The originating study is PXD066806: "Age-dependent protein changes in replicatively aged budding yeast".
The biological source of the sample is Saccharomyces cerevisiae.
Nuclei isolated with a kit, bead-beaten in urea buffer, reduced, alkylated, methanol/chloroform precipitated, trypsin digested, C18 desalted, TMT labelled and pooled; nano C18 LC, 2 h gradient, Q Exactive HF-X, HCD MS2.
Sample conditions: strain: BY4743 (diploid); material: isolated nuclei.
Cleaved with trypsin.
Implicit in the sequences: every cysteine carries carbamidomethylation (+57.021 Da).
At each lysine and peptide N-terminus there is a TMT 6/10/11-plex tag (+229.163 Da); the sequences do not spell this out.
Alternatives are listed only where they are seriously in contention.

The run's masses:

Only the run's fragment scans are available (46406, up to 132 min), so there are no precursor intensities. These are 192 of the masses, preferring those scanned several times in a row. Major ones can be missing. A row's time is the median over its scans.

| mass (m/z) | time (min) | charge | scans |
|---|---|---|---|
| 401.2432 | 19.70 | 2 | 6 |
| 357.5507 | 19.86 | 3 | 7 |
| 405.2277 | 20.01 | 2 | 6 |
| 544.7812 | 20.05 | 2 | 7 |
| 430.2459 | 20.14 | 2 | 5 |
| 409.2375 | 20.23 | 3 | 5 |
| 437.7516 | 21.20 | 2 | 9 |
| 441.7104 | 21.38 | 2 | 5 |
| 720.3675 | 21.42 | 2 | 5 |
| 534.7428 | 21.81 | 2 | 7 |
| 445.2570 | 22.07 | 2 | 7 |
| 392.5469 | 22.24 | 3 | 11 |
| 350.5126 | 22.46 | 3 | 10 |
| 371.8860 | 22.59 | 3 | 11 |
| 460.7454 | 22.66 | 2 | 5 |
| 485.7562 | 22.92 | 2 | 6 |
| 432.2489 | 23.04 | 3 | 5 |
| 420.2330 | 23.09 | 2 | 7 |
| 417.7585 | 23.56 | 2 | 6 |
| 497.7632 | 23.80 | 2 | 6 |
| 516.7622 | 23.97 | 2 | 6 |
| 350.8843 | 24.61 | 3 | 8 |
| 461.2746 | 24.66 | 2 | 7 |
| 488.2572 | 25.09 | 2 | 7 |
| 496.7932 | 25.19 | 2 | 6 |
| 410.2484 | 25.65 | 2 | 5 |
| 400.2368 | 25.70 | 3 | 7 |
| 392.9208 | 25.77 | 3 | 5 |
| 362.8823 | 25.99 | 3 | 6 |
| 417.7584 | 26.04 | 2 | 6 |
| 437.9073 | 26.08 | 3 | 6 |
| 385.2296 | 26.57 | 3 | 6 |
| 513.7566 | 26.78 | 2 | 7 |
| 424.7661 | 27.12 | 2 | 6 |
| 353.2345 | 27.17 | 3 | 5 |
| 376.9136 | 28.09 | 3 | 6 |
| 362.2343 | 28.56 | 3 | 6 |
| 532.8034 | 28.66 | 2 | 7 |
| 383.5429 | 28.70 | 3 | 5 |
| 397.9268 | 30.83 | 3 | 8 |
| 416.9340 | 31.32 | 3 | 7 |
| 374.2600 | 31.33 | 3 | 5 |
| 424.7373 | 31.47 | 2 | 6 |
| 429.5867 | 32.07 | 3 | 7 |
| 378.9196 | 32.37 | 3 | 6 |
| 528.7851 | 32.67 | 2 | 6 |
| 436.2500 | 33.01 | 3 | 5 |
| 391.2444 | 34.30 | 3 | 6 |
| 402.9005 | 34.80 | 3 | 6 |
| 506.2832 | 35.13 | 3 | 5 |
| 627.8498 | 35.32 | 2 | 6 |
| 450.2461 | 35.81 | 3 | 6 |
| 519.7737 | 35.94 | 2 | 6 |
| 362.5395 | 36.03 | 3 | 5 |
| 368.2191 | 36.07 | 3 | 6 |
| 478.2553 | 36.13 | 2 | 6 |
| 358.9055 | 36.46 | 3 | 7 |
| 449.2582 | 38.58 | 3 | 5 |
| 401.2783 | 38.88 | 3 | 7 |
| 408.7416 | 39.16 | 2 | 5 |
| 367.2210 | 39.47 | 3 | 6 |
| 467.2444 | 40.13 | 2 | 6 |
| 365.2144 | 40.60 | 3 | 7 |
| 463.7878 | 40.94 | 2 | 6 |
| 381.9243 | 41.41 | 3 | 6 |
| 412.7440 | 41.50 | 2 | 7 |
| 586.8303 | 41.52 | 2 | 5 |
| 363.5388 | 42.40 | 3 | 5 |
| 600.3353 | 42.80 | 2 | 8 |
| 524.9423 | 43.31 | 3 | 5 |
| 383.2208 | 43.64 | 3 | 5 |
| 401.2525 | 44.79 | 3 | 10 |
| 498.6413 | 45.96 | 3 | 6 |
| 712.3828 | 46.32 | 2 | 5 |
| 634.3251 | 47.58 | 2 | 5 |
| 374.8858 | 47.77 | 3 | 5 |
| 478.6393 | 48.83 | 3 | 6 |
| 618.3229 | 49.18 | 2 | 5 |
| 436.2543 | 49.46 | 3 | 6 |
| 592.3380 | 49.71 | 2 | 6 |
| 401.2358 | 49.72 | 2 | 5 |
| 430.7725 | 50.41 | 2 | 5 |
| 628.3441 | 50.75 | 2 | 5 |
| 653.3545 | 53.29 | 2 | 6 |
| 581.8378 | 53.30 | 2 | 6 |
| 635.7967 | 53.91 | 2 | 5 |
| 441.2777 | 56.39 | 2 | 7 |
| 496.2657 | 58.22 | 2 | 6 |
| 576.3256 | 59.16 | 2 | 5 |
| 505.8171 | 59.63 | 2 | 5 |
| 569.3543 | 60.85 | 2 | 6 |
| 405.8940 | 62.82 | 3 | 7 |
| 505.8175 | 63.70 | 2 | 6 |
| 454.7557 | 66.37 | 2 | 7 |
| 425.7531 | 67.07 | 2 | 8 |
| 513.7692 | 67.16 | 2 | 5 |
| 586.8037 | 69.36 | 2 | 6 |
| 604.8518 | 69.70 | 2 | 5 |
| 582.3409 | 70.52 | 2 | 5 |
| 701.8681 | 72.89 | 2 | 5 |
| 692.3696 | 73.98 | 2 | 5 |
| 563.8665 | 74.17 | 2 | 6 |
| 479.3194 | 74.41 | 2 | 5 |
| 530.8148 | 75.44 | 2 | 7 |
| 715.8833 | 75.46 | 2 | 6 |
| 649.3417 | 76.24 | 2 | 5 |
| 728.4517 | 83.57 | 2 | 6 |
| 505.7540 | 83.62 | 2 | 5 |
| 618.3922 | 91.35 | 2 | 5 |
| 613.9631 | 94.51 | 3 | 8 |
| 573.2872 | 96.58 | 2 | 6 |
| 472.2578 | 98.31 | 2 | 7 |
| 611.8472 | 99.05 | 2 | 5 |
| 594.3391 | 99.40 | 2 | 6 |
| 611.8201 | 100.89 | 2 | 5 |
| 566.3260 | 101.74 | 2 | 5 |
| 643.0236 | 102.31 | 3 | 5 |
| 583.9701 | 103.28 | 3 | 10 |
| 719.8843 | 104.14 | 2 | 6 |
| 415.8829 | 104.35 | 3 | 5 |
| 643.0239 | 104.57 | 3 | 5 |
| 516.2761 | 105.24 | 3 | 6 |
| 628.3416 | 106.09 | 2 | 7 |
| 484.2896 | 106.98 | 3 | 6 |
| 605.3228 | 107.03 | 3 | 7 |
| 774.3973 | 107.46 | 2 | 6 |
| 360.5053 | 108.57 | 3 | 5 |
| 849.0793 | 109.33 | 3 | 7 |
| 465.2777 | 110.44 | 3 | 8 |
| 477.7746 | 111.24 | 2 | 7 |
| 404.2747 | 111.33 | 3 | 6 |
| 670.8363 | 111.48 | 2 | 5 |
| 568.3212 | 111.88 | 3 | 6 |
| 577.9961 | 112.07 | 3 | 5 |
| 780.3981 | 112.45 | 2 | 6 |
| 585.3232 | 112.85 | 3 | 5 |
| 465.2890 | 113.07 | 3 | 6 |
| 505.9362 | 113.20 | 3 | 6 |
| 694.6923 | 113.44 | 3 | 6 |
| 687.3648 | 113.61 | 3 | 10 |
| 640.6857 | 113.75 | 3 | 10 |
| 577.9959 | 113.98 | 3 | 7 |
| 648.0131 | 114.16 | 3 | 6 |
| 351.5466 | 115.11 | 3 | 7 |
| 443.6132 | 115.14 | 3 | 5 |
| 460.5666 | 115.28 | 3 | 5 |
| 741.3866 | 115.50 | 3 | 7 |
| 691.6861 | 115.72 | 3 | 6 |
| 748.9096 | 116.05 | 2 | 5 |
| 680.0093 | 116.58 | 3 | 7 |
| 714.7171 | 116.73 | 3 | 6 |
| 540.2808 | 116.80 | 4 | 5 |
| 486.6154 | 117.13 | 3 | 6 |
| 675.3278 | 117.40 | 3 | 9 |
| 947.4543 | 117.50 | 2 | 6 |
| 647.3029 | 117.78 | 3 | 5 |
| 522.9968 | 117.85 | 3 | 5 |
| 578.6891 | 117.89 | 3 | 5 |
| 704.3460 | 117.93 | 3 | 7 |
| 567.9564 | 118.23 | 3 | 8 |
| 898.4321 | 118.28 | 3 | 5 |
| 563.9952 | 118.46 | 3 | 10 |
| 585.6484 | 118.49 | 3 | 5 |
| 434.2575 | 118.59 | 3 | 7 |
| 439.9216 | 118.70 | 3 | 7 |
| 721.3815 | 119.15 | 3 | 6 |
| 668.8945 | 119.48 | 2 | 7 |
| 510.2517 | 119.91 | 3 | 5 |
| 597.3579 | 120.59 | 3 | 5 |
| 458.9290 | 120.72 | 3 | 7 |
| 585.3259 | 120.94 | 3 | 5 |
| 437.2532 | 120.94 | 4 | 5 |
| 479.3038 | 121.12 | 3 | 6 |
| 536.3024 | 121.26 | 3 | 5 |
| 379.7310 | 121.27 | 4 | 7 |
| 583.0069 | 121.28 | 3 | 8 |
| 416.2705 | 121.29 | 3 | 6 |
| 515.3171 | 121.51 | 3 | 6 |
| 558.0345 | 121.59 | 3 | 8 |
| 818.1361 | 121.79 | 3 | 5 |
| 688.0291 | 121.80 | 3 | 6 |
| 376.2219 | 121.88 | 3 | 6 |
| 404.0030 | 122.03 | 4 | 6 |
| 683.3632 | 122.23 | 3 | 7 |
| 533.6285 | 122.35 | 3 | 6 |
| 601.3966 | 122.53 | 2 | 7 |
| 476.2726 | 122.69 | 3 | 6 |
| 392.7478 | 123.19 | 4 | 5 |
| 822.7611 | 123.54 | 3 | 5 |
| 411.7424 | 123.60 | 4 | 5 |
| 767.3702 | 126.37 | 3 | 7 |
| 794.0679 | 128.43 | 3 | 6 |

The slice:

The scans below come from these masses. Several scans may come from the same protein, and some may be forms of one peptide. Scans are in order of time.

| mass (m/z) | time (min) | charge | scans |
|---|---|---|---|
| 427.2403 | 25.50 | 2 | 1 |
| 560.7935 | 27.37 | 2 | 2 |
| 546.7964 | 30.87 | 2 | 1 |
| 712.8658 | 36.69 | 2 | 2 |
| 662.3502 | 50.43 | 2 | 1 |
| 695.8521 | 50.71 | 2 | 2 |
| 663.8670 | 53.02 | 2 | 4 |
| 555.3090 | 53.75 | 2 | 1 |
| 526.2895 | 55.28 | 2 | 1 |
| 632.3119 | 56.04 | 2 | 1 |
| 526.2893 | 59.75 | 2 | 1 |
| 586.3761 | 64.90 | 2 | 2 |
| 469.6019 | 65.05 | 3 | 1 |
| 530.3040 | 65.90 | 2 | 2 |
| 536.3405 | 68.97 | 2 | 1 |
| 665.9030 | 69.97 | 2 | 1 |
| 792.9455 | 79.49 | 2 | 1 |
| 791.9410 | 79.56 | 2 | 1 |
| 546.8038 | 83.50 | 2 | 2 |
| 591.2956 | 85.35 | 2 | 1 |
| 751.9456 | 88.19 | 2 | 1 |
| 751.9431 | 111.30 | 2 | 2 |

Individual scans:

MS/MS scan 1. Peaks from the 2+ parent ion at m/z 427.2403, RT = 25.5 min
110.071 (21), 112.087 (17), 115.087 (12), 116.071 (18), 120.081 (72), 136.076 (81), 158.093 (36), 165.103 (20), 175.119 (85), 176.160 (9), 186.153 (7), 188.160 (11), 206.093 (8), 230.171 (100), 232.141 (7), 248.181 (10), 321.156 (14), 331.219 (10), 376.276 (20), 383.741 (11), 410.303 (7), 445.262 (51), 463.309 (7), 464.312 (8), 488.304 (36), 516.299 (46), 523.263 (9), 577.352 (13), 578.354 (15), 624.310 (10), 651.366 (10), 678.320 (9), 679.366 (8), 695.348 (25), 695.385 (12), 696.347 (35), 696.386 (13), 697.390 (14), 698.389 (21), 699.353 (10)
Marked peaks: -
Interpretation: unassigned

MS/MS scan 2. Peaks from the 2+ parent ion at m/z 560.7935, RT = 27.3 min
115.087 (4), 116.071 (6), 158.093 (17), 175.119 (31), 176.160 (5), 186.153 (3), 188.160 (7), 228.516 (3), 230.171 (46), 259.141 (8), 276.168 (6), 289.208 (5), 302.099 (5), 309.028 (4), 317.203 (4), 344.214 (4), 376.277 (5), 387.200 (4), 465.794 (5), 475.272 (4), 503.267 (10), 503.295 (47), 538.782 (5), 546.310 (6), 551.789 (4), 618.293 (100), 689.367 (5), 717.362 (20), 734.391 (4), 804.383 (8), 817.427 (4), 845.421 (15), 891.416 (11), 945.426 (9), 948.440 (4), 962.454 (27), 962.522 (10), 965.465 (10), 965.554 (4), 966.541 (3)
Marked peaks: 175.119: y1 | 276.168: y2 | 503.295: y4 | 804.383: y7 | 317.203: b1 | 503.267: b3 | 618.293: b4 | 717.362: b5 | 845.421: b6 | 158.093: y1-NH3 | 259.141: y2-NH3 | 387.200: y3-NH3 | 289.208: a1 | 475.272: a3 | 689.367: a5 | 817.427: a6 | 551.789: parent-H2O++ | 302.099: int. GED | 230.171: intact tag
Interpretation: SGEDVQTR (confident, 99%)

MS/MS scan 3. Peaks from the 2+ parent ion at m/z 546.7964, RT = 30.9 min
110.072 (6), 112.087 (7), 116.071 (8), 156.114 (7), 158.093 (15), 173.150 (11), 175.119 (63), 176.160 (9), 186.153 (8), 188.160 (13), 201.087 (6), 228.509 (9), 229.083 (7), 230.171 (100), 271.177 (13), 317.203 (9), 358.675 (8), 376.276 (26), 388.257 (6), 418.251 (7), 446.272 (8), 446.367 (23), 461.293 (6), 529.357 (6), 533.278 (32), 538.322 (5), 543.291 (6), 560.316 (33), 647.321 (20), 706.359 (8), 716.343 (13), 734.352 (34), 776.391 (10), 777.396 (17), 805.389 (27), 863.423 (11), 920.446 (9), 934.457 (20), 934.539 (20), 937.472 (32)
Marked peaks: 175.119: y1 | 446.272: y4 | 560.316: y5 | 776.391: y7 | 317.203: b1 | 418.251: b2 | 533.278: b3 | 647.321: b4 | 734.352: b5 | 805.389: b6 | 158.093: y1-NH3 | 271.177: y2-NH3 | 543.291: y5-NH3 | 716.343: b5-H2O | 706.359: a5 | 777.396: a6 | 112.087: imm(R-NH3) | 230.171: intact tag
Interpretation: STDNSAIR (confident, 99%)

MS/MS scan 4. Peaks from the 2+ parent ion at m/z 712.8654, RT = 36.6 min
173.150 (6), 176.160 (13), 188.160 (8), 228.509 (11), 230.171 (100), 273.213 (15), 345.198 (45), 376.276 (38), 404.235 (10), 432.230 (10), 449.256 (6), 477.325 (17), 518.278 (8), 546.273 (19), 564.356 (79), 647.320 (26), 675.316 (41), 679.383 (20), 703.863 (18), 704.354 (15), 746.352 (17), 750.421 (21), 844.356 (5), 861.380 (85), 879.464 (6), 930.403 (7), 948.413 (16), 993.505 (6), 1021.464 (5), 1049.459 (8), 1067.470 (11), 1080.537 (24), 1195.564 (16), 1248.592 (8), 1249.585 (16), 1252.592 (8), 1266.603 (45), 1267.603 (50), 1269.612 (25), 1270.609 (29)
Marked peaks: 376.276: y1 | 477.325: y2 | 564.356: y3 | 679.383: y4 | 750.421: y5 | 879.464: y6 | 993.505: y7 | 1080.537: y8 | 345.198: b1 | 432.230: b2 | 546.273: b3 | 675.316: b4 | 746.352: b5 | 861.380: b6 | 948.413: b7 | 1049.459: b8 | 844.356: b6-NH3 | 930.403: b7-H2O | 404.235: a2 | 518.278: a3 | 647.320: a4 | 1021.464: a8 | 703.863: parent-H2O++ | 704.354: parent-NH3++ | 230.171: intact tag
Interpretation: DSNEADSTK (confident, 99%)

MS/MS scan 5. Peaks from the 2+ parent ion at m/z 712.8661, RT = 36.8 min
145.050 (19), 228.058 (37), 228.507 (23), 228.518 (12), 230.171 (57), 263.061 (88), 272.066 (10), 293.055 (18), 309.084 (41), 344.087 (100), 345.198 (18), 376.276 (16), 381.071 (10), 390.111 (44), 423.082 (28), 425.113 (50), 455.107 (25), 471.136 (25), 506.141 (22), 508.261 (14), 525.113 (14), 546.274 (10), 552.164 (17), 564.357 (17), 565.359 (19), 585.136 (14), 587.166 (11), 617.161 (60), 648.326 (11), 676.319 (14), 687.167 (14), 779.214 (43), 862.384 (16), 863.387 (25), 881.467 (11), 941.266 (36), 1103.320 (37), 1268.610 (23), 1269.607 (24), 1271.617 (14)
The same precursor as scan 4 and at about the same time. Shared peaks include scan 4's b1, b3, y1 and y3.
Marked peaks: 376.276: y1 | 564.357: y3 | 345.198: b1 | 546.274: b3 | 230.171: intact tag
Interpretation: DSNEADSTK (probable, 90%)

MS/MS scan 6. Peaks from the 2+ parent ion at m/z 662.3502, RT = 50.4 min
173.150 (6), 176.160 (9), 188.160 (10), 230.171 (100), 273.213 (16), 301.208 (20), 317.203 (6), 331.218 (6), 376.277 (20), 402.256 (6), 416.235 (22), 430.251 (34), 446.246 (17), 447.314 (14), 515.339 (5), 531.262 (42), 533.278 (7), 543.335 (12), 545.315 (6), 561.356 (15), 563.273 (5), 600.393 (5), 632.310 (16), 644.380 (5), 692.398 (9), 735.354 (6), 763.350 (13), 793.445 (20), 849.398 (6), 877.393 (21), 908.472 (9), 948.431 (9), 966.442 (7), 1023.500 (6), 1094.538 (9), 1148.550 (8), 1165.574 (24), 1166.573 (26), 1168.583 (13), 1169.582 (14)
Marked peaks: 376.277: y1 | 447.314: y2 | 561.356: y3 | 692.398: y4 | 793.445: y5 | 908.472: y6 | 1023.500: y7 | 301.208: b1 | 416.235: b2 | 531.262: b3 | 632.310: b4 | 763.350: b5 | 877.393: b6 | 948.431: b7 | 273.213: a1 | 735.354: a5 | 849.398: a6 | 230.171: intact tag
Interpretation: ADDTMNAK (confident, 99%)

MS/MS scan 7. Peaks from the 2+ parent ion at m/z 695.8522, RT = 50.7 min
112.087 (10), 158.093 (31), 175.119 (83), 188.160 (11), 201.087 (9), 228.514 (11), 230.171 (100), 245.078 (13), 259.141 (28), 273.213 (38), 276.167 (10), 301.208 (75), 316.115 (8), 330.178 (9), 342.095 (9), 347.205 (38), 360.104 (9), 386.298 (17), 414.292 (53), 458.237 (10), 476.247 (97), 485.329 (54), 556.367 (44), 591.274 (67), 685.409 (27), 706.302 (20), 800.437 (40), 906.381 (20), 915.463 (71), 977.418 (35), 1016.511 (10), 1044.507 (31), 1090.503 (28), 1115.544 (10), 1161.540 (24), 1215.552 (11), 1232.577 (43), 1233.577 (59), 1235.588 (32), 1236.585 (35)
Marked peaks: 175.119: y1 | 276.167: y2 | 347.205: y3 | 476.247: y4 | 591.274: y5 | 706.302: y6 | 906.381: y8 | 977.418: y9 | 1090.503: y10 | 301.208: b1 | 414.292: b2 | 485.329: b3 | 556.367: b4 | 685.409: b5 | 800.437: b6 | 915.463: b7 | 1044.507: b8 | 1115.544: b9 | 158.093: y1-NH3 | 259.141: y2-NH3 | 330.178: y3-NH3 | 458.237: y4-H2O | 273.213: a1 | 386.298: a2 | 1016.511: a8 | 201.087: int. AE | 245.078: int. ED | 316.115: int. AED | 342.095: int. EDD-H2O | 360.104: int. EDD | 112.087: imm(R-NH3) | 230.171: intact tag
Interpretation: ALAAEDDEATR (confident, 99%)

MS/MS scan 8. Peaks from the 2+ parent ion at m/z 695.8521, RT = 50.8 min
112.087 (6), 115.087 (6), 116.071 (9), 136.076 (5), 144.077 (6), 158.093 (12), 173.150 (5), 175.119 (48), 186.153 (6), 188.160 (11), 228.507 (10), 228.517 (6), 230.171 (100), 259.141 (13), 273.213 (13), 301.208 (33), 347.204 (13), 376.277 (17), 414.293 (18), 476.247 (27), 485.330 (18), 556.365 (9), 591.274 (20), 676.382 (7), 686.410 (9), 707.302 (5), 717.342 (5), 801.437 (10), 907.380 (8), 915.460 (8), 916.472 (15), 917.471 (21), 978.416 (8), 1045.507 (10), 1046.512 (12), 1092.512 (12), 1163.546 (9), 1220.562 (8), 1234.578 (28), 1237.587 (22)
The same precursor as scan 7 and at about the same time. Shared peaks include that scan's b2, b3, b4, b7, y1, y3, y4 and y5.
Marked peaks: 175.119: y1 | 347.204: y3 | 476.247: y4 | 591.274: y5 | 301.208: b1 | 414.293: b2 | 485.330: b3 | 556.365: b4 | 915.460: b7 | 158.093: y1-NH3 | 259.141: y2-NH3 | 273.213: a1 | 112.087: imm(R-NH3) | 230.171: intact tag
Interpretation: ALAAEDDEATR (confident, 99%)

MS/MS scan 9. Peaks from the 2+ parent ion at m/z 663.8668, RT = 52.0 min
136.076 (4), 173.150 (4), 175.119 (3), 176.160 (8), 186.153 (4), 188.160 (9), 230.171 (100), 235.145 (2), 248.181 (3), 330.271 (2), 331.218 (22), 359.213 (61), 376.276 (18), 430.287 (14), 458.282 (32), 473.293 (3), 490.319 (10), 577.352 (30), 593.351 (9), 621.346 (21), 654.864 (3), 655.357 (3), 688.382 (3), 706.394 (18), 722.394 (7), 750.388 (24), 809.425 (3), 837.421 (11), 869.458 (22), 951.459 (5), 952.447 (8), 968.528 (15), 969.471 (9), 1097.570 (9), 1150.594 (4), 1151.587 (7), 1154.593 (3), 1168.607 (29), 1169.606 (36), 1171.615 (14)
Marked peaks: 376.276: y1 | 490.319: y2 | 577.352: y3 | 706.394: y4 | 869.458: y5 | 968.528: y6 | 359.213: b1 | 458.282: b2 | 621.346: b3 | 750.388: b4 | 837.421: b5 | 951.459: b6 | 473.293: y2-NH3 | 688.382: y4-H2O | 331.218: a1 | 430.287: a2 | 593.351: a3 | 722.394: a4 | 809.425: a5 | 654.864: parent-H2O++ | 655.357: parent-NH3++ | 136.076: imm(Y) | 230.171: intact tag
Interpretation: EVYESNK (confident, 99%)

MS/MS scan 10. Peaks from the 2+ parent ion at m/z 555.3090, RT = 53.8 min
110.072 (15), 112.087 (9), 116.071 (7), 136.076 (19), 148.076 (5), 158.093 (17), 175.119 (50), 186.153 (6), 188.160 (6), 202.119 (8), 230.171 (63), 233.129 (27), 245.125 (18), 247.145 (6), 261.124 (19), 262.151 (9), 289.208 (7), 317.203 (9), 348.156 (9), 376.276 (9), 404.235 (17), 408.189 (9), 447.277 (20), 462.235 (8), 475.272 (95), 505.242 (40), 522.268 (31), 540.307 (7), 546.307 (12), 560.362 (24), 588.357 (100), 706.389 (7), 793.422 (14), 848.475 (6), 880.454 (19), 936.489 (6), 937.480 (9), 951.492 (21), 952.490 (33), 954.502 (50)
Marked peaks: 175.119: y1 | 262.151: y2 | 522.268: y4 | 706.389: y6 | 793.422: y7 | 317.203: b1 | 404.235: b2 | 475.272: b3 | 588.357: b4 | 848.475: b6 | 158.093: y1-NH3 | 245.125: y2-NH3 | 408.189: y3-NH3 | 505.242: y4-NH3 | 289.208: a1 | 447.277: a3 | 560.362: a4 | 546.307: parent-H2O++ | 233.129: int. PY-CO | 261.124: int. PY | 348.156: int. PYS | 112.087: imm(R-NH3) | 136.076: imm(Y) | 230.171: intact tag
Interpretation: SSAIPYSR (confident, 99%)

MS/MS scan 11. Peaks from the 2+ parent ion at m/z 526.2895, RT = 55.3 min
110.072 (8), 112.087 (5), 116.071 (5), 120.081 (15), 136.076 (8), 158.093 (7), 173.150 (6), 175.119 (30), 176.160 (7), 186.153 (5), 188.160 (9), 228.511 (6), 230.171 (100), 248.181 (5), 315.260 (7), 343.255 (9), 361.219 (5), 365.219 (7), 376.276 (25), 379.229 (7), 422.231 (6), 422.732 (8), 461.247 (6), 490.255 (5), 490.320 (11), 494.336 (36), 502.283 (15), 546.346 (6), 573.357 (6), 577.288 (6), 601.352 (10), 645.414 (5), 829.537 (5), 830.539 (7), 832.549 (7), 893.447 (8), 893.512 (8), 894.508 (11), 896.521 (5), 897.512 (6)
Marked peaks: 175.119: y1 | 502.283: b3 | 601.352: b4 | 158.093: y1-NH3 | 573.357: a4 | 112.087: imm(R-NH3) | 120.081: imm(F) | 230.171: intact tag
Interpretation: SANVFER (probable, 90%)

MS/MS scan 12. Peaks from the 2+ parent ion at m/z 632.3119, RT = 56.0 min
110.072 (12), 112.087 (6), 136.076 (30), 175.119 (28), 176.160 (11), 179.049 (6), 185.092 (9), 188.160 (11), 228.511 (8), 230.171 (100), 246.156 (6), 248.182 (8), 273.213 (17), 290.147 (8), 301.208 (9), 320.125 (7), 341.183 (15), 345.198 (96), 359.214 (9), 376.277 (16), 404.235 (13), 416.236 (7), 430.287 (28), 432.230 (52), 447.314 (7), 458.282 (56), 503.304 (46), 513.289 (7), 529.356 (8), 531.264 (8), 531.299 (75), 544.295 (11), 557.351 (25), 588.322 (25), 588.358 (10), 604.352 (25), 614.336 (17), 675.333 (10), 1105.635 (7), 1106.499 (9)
Marked peaks: 175.119: y1 | 290.147: y2 | 301.208: b1 | 544.295: b3 | 675.333: b4 | 273.213: a1 | 112.087: imm(R-NH3) | 230.171: intact tag
Interpretation: AENMIGEDR (probable, 90%)

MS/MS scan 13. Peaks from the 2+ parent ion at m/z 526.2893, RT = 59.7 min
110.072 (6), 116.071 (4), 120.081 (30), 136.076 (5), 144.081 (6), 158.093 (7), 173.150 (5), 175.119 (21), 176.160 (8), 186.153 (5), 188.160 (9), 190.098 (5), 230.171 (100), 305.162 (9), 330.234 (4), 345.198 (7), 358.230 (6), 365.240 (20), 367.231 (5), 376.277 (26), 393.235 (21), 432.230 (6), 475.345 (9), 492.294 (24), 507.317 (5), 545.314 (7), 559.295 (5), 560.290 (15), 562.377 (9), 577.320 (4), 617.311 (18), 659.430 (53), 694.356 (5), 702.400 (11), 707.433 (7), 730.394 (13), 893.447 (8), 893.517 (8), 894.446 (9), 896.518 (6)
Marked peaks: 175.119: y1 | 492.294: y4 | 694.356: y6 | 358.230: b1 | 560.290: b3 | 617.311: b4 | 730.394: b5 | 158.093: y1-NH3 | 305.162: y2-NH3 | 330.234: a1 | 702.400: a5 | 120.081: imm(F) | 230.171: intact tag
Interpretation: QSDGLFR (confident, 98%)

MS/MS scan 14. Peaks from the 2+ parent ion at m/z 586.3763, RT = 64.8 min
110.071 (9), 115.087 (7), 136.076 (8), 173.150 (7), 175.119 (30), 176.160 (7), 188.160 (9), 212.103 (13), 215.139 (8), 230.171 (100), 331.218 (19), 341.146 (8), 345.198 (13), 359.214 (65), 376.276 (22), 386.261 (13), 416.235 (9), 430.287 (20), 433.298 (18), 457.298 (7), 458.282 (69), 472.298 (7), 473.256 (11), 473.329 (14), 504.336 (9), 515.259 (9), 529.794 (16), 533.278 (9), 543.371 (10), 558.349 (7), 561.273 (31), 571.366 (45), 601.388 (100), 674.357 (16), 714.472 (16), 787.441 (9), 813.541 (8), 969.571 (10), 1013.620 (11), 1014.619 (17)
Marked peaks: 376.276: y1 | 433.298: y2 | 504.336: y3 | 601.388: y4 | 714.472: y5 | 813.541: y6 | 359.214: b1 | 458.282: b2 | 571.366: b3 | 331.218: a1 | 430.287: a2 | 543.371: a3 | 230.171: intact tag
Interpretation: EVIPAGK (confident, 99%)

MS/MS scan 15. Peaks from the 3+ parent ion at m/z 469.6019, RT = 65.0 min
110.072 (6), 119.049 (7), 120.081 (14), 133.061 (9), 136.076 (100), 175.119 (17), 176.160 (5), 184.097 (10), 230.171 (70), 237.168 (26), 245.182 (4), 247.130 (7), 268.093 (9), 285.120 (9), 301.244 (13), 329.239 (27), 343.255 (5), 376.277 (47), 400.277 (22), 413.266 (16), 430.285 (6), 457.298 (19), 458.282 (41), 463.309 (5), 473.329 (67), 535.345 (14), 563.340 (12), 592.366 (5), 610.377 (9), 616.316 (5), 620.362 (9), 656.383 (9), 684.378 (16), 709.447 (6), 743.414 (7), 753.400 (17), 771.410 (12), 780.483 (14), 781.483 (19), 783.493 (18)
Marked peaks: 376.277: y1 | 473.329: y2 | 237.168: y2++ | 329.239: b1 | 458.282: b2 | 684.378: b4 | 771.410: b5 | 753.400: b5-H2O | 301.244: a1 | 430.285: a2 | 656.383: a4 | 743.414: a5 | 136.076: imm(Y) | 230.171: intact tag
Interpretation: VEPESYPK (confident, 99%)

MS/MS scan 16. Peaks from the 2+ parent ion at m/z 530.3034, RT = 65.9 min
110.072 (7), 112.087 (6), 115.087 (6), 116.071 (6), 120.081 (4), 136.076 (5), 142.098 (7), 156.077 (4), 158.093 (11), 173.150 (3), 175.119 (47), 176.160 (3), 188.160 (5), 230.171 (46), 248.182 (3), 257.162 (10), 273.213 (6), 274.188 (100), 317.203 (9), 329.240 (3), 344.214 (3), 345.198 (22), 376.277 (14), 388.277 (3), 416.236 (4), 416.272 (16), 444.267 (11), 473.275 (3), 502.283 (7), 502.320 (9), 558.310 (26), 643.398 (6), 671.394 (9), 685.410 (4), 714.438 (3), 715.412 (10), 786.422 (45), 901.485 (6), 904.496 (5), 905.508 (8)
Marked peaks: 175.119: y1 | 274.188: y2 | 715.412: y6 | 345.198: b1 | 444.267: b2 | 558.310: b3 | 671.394: b4 | 786.422: b5 | 158.093: y1-NH3 | 257.162: y2-NH3 | 317.203: a1 | 416.272: a2 | 643.398: a4 | 112.087: imm(R-NH3) | 230.171: intact tag
Interpretation: DVNLDVR (confident, 99%)

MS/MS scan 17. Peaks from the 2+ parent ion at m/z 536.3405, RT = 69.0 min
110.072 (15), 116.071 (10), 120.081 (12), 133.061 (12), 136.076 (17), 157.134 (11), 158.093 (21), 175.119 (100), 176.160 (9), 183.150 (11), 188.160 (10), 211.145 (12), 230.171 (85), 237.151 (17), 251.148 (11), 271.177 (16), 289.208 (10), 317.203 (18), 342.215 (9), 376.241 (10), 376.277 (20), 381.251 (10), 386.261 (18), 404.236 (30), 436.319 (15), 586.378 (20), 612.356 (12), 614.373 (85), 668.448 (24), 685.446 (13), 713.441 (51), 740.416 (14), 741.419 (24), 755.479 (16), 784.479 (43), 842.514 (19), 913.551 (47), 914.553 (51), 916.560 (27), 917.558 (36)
Marked peaks: 175.119: y1 | 668.448: y6 | 755.479: y7 | 317.203: b1 | 404.236: b2 | 614.373: b4 | 713.441: b5 | 784.479: b6 | 158.093: y1-NH3 | 271.177: y2-NH3 | 342.215: y3-NH3 | 289.208: a1 | 376.241: a2 | 586.378: a4 | 685.446: a5 | 183.150: int. PI-CO | 211.145: int. PI | 381.251: int. PIVA | 230.171: intact tag
Interpretation: SSPIVALR (confident, 99%)

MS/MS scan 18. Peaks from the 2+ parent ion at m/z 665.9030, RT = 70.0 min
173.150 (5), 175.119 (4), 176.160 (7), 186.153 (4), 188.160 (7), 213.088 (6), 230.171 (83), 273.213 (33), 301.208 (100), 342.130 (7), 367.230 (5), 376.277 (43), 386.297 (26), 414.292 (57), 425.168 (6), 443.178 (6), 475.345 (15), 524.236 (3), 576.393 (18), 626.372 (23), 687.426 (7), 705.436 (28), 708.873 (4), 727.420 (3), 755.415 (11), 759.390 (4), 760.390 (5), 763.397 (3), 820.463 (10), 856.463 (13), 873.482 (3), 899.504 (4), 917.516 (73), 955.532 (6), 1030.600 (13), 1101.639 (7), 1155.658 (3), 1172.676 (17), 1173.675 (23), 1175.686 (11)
Marked peaks: 376.277: y1 | 475.345: y2 | 576.393: y3 | 705.436: y4 | 820.463: y5 | 917.516: y6 | 1030.600: y7 | 301.208: b1 | 414.292: b2 | 626.372: b4 | 755.415: b5 | 856.463: b6 | 955.532: b7 | 687.426: y4-H2O | 899.504: y6-H2O | 273.213: a1 | 386.297: a2 | 727.420: a5 | 213.088: int. PD | 342.130: int. PDE | 443.178: int. PDET | 230.171: intact tag
Interpretation: ALPDETVK (confident, 99%)

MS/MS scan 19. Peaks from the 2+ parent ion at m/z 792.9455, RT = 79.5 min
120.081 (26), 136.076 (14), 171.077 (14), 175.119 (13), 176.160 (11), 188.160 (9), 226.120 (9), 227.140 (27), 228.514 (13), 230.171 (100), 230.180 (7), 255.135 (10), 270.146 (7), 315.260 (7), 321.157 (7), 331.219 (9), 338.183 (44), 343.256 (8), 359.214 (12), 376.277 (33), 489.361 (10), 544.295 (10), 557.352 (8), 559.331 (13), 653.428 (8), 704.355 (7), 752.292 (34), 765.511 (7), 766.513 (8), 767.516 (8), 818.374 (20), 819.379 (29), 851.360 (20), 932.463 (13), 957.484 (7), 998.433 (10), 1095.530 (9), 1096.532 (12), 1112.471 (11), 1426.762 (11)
Marked peaks: 376.277: y1 | 489.361: y2 | 765.511: y4 | 359.214: b1 | 818.374: b5 | 331.219: a1 | 136.076: imm(Y) | 230.171: intact tag | 766.513: y4 iso1 | 767.516: y4 iso2 | 819.379: b5 iso1
Interpretation: ENTEDLYIK selected as M+2 (confident, 99%)

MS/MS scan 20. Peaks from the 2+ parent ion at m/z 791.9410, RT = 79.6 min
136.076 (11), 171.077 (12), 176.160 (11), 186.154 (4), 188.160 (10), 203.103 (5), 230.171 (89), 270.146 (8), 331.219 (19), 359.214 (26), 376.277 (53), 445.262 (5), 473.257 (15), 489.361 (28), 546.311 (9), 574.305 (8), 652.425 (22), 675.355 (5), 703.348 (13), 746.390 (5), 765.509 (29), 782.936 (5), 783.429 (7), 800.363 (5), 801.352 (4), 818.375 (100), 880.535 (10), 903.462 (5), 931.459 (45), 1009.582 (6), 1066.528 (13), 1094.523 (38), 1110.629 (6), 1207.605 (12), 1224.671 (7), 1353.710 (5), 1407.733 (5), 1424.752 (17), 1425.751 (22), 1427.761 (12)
Marked peaks: 376.277: y1 | 489.361: y2 | 652.425: y3 | 765.509: y4 | 880.535: y5 | 1009.582: y6 | 1110.629: y7 | 1224.671: y8 | 359.214: b1 | 473.257: b2 | 574.305: b3 | 703.348: b4 | 818.375: b5 | 931.459: b6 | 1094.523: b7 | 1207.605: b8 | 800.363: b5-H2O | 801.352: b5-NH3 | 331.219: a1 | 445.262: a2 | 546.311: a3 | 675.355: a4 | 903.462: a6 | 1066.528: a7 | 782.936: parent-H2O++ | 783.429: parent-NH3++ | 136.076: imm(Y) | 230.171: intact tag
Interpretation: ENTEDLYIK (confident, 99%)

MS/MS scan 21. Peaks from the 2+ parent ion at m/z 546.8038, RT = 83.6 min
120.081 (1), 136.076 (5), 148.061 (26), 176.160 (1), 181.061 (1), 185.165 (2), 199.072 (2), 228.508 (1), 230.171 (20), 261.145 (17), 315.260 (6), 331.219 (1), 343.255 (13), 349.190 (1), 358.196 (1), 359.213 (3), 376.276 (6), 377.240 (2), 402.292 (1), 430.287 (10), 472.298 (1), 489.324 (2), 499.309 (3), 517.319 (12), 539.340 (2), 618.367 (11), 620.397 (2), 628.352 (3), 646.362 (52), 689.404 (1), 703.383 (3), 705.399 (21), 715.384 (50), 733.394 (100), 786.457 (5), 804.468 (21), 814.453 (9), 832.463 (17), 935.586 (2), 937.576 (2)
Marked peaks: 148.061: y1 | 261.145: y2 | 343.255: b1 | 430.287: b2 | 517.319: b3 | 646.362: b4 | 733.394: b5 | 832.463: b6 | 499.309: b3-H2O | 628.352: b4-H2O | 715.384: b5-H2O | 814.453: b6-H2O | 315.260: a1 | 402.292: a2 | 489.324: a3 | 618.367: a4 | 705.399: a5 | 804.468: a6 | 230.171: intact tag
Interpretation: LSSESVIE (confident, 99%)

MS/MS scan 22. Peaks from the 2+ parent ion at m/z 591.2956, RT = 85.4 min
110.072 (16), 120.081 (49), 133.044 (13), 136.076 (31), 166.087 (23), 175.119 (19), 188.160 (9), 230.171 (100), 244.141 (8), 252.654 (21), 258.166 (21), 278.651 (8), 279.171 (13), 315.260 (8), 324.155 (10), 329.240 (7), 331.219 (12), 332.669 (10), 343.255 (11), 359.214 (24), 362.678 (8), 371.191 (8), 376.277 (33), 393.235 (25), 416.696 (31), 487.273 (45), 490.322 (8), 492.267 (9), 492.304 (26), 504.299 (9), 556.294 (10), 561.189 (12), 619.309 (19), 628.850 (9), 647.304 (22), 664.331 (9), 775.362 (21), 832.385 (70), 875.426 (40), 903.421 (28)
Marked peaks: 166.087: y1 | 279.171: y2 | 359.214: b1 | 487.273: b2 | 647.304: b3 | 775.362: b4 | 832.385: b5 | 903.421: b6 | 331.219: a1 | 619.309: a3 | 875.426: a6 | 120.081: imm(F) | 133.044: imm(C(cam)) | 230.171: intact tag
Interpretation: EQCQGALF (confident, 99%)

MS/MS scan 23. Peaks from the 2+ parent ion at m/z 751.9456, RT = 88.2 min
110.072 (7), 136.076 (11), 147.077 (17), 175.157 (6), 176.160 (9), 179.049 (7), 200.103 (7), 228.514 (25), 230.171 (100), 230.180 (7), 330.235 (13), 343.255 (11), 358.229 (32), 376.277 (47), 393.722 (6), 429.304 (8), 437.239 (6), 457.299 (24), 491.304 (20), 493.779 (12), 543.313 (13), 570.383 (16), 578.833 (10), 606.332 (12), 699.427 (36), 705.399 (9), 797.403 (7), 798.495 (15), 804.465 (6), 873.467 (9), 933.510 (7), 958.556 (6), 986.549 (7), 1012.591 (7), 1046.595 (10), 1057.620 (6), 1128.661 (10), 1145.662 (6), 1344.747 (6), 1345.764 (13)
Marked peaks: 376.277: y1 | 804.465: y5 | 933.510: y6 | 1046.595: y7 | 1145.662: y8 | 358.229: b1 | 457.299: b2 | 570.383: b3 | 699.427: b4 | 1128.661: y8-NH3 | 330.235: a1 | 429.304: a2 | 230.171: intact tag
Interpretation: QVLENLNSK (probable, 95%)

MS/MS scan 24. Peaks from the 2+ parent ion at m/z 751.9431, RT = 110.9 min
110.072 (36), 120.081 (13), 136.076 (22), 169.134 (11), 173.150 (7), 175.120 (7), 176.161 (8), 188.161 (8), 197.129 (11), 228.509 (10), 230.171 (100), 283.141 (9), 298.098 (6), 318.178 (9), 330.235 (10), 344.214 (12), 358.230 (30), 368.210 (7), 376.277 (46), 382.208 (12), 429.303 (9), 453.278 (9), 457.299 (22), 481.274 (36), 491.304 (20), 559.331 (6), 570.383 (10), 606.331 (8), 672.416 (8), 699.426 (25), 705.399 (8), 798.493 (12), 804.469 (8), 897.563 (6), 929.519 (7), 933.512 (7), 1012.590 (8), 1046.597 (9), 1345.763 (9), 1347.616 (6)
Same precursor as scan 23, but 23 min later. Recurring here: scan 23's b1, b2, b3, b4 and y1.
Marked peaks: 376.277: y1 | 358.230: b1 | 457.299: b2 | 570.383: b3 | 699.426: b4 | 330.235: a1 | 429.303: a2 | 230.171: intact tag
Interpretation: QVLENLNSK (probable, 90%)

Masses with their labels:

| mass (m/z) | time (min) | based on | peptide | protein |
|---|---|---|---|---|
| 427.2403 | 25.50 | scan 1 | unknown | - |
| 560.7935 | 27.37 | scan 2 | SGEDVQTR | KAP123 |
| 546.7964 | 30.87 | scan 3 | STDNSAIR | IRR1 |
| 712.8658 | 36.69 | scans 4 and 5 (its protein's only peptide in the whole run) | DSNEADSTK | YET1 (rests on one peptide) |
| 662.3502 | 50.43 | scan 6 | ADDTMNAK | KAP123 |
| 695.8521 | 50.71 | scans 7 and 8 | ALAAEDDEATR | KAP123 |
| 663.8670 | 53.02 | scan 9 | EVYESNK | LYS12 |
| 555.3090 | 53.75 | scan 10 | SSAIPYSR | RPS13 |
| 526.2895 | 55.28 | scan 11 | SANVFER | KAP123 |
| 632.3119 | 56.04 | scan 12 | AENMIGEDR | DDR48 |
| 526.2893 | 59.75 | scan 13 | QSDGLFR | LYS12 |
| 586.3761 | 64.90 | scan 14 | EVIPAGK | LYS12 |
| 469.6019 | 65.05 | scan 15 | VEPESYPK | KAP123 |
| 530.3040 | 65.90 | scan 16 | DVNLDVR | IRR1 |
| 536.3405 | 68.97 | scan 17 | SSPIVALR | LYS12 |
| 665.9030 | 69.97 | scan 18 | ALPDETVK | LYS12 |
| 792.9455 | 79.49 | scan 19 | ENTEDLYIK selected as M+2 | LYS12 |
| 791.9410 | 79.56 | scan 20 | ENTEDLYIK | LYS12 |
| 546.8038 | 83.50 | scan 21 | LSSESVIE | RPS13 |
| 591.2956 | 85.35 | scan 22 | EQCQGALF | LYS12 |
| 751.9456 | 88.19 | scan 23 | QVLENLNSK | LYS12 |
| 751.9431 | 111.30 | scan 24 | QVLENLNSK | LYS12 |

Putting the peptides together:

- Scans 2, 6, 7, 8, 11 and 15: 5 peptides of Importin subunit beta-4 (KAP123, P40069). These scans cover residues 131-138, 225-232, 367-373, 726-733 and 961-971 of its 1113 residues.
- Scans 3 and 16: 2 peptides of Cohesin subunit SCC3 (IRR1, P40541). These scans cover residues 437-444 and 461-467 of its 1150 residues.
- Scans 9, 13, 14, 17, 18, 19, 20, 22, 23 and 24: 8 peptides of Homoisocitrate dehydrogenase, mitochondrial (LYS12, P40495). These scans cover residues 37-52, 75-82, 86-93, 107-114, 144-152, 212-218 and 223-229 of its 371 residues.
- Scans 10 and 21: 2 peptides of Small ribosomal subunit protein uS15 (RPS13, P05756). These scans cover residues 13-20 and 28-35 of its 151 residues.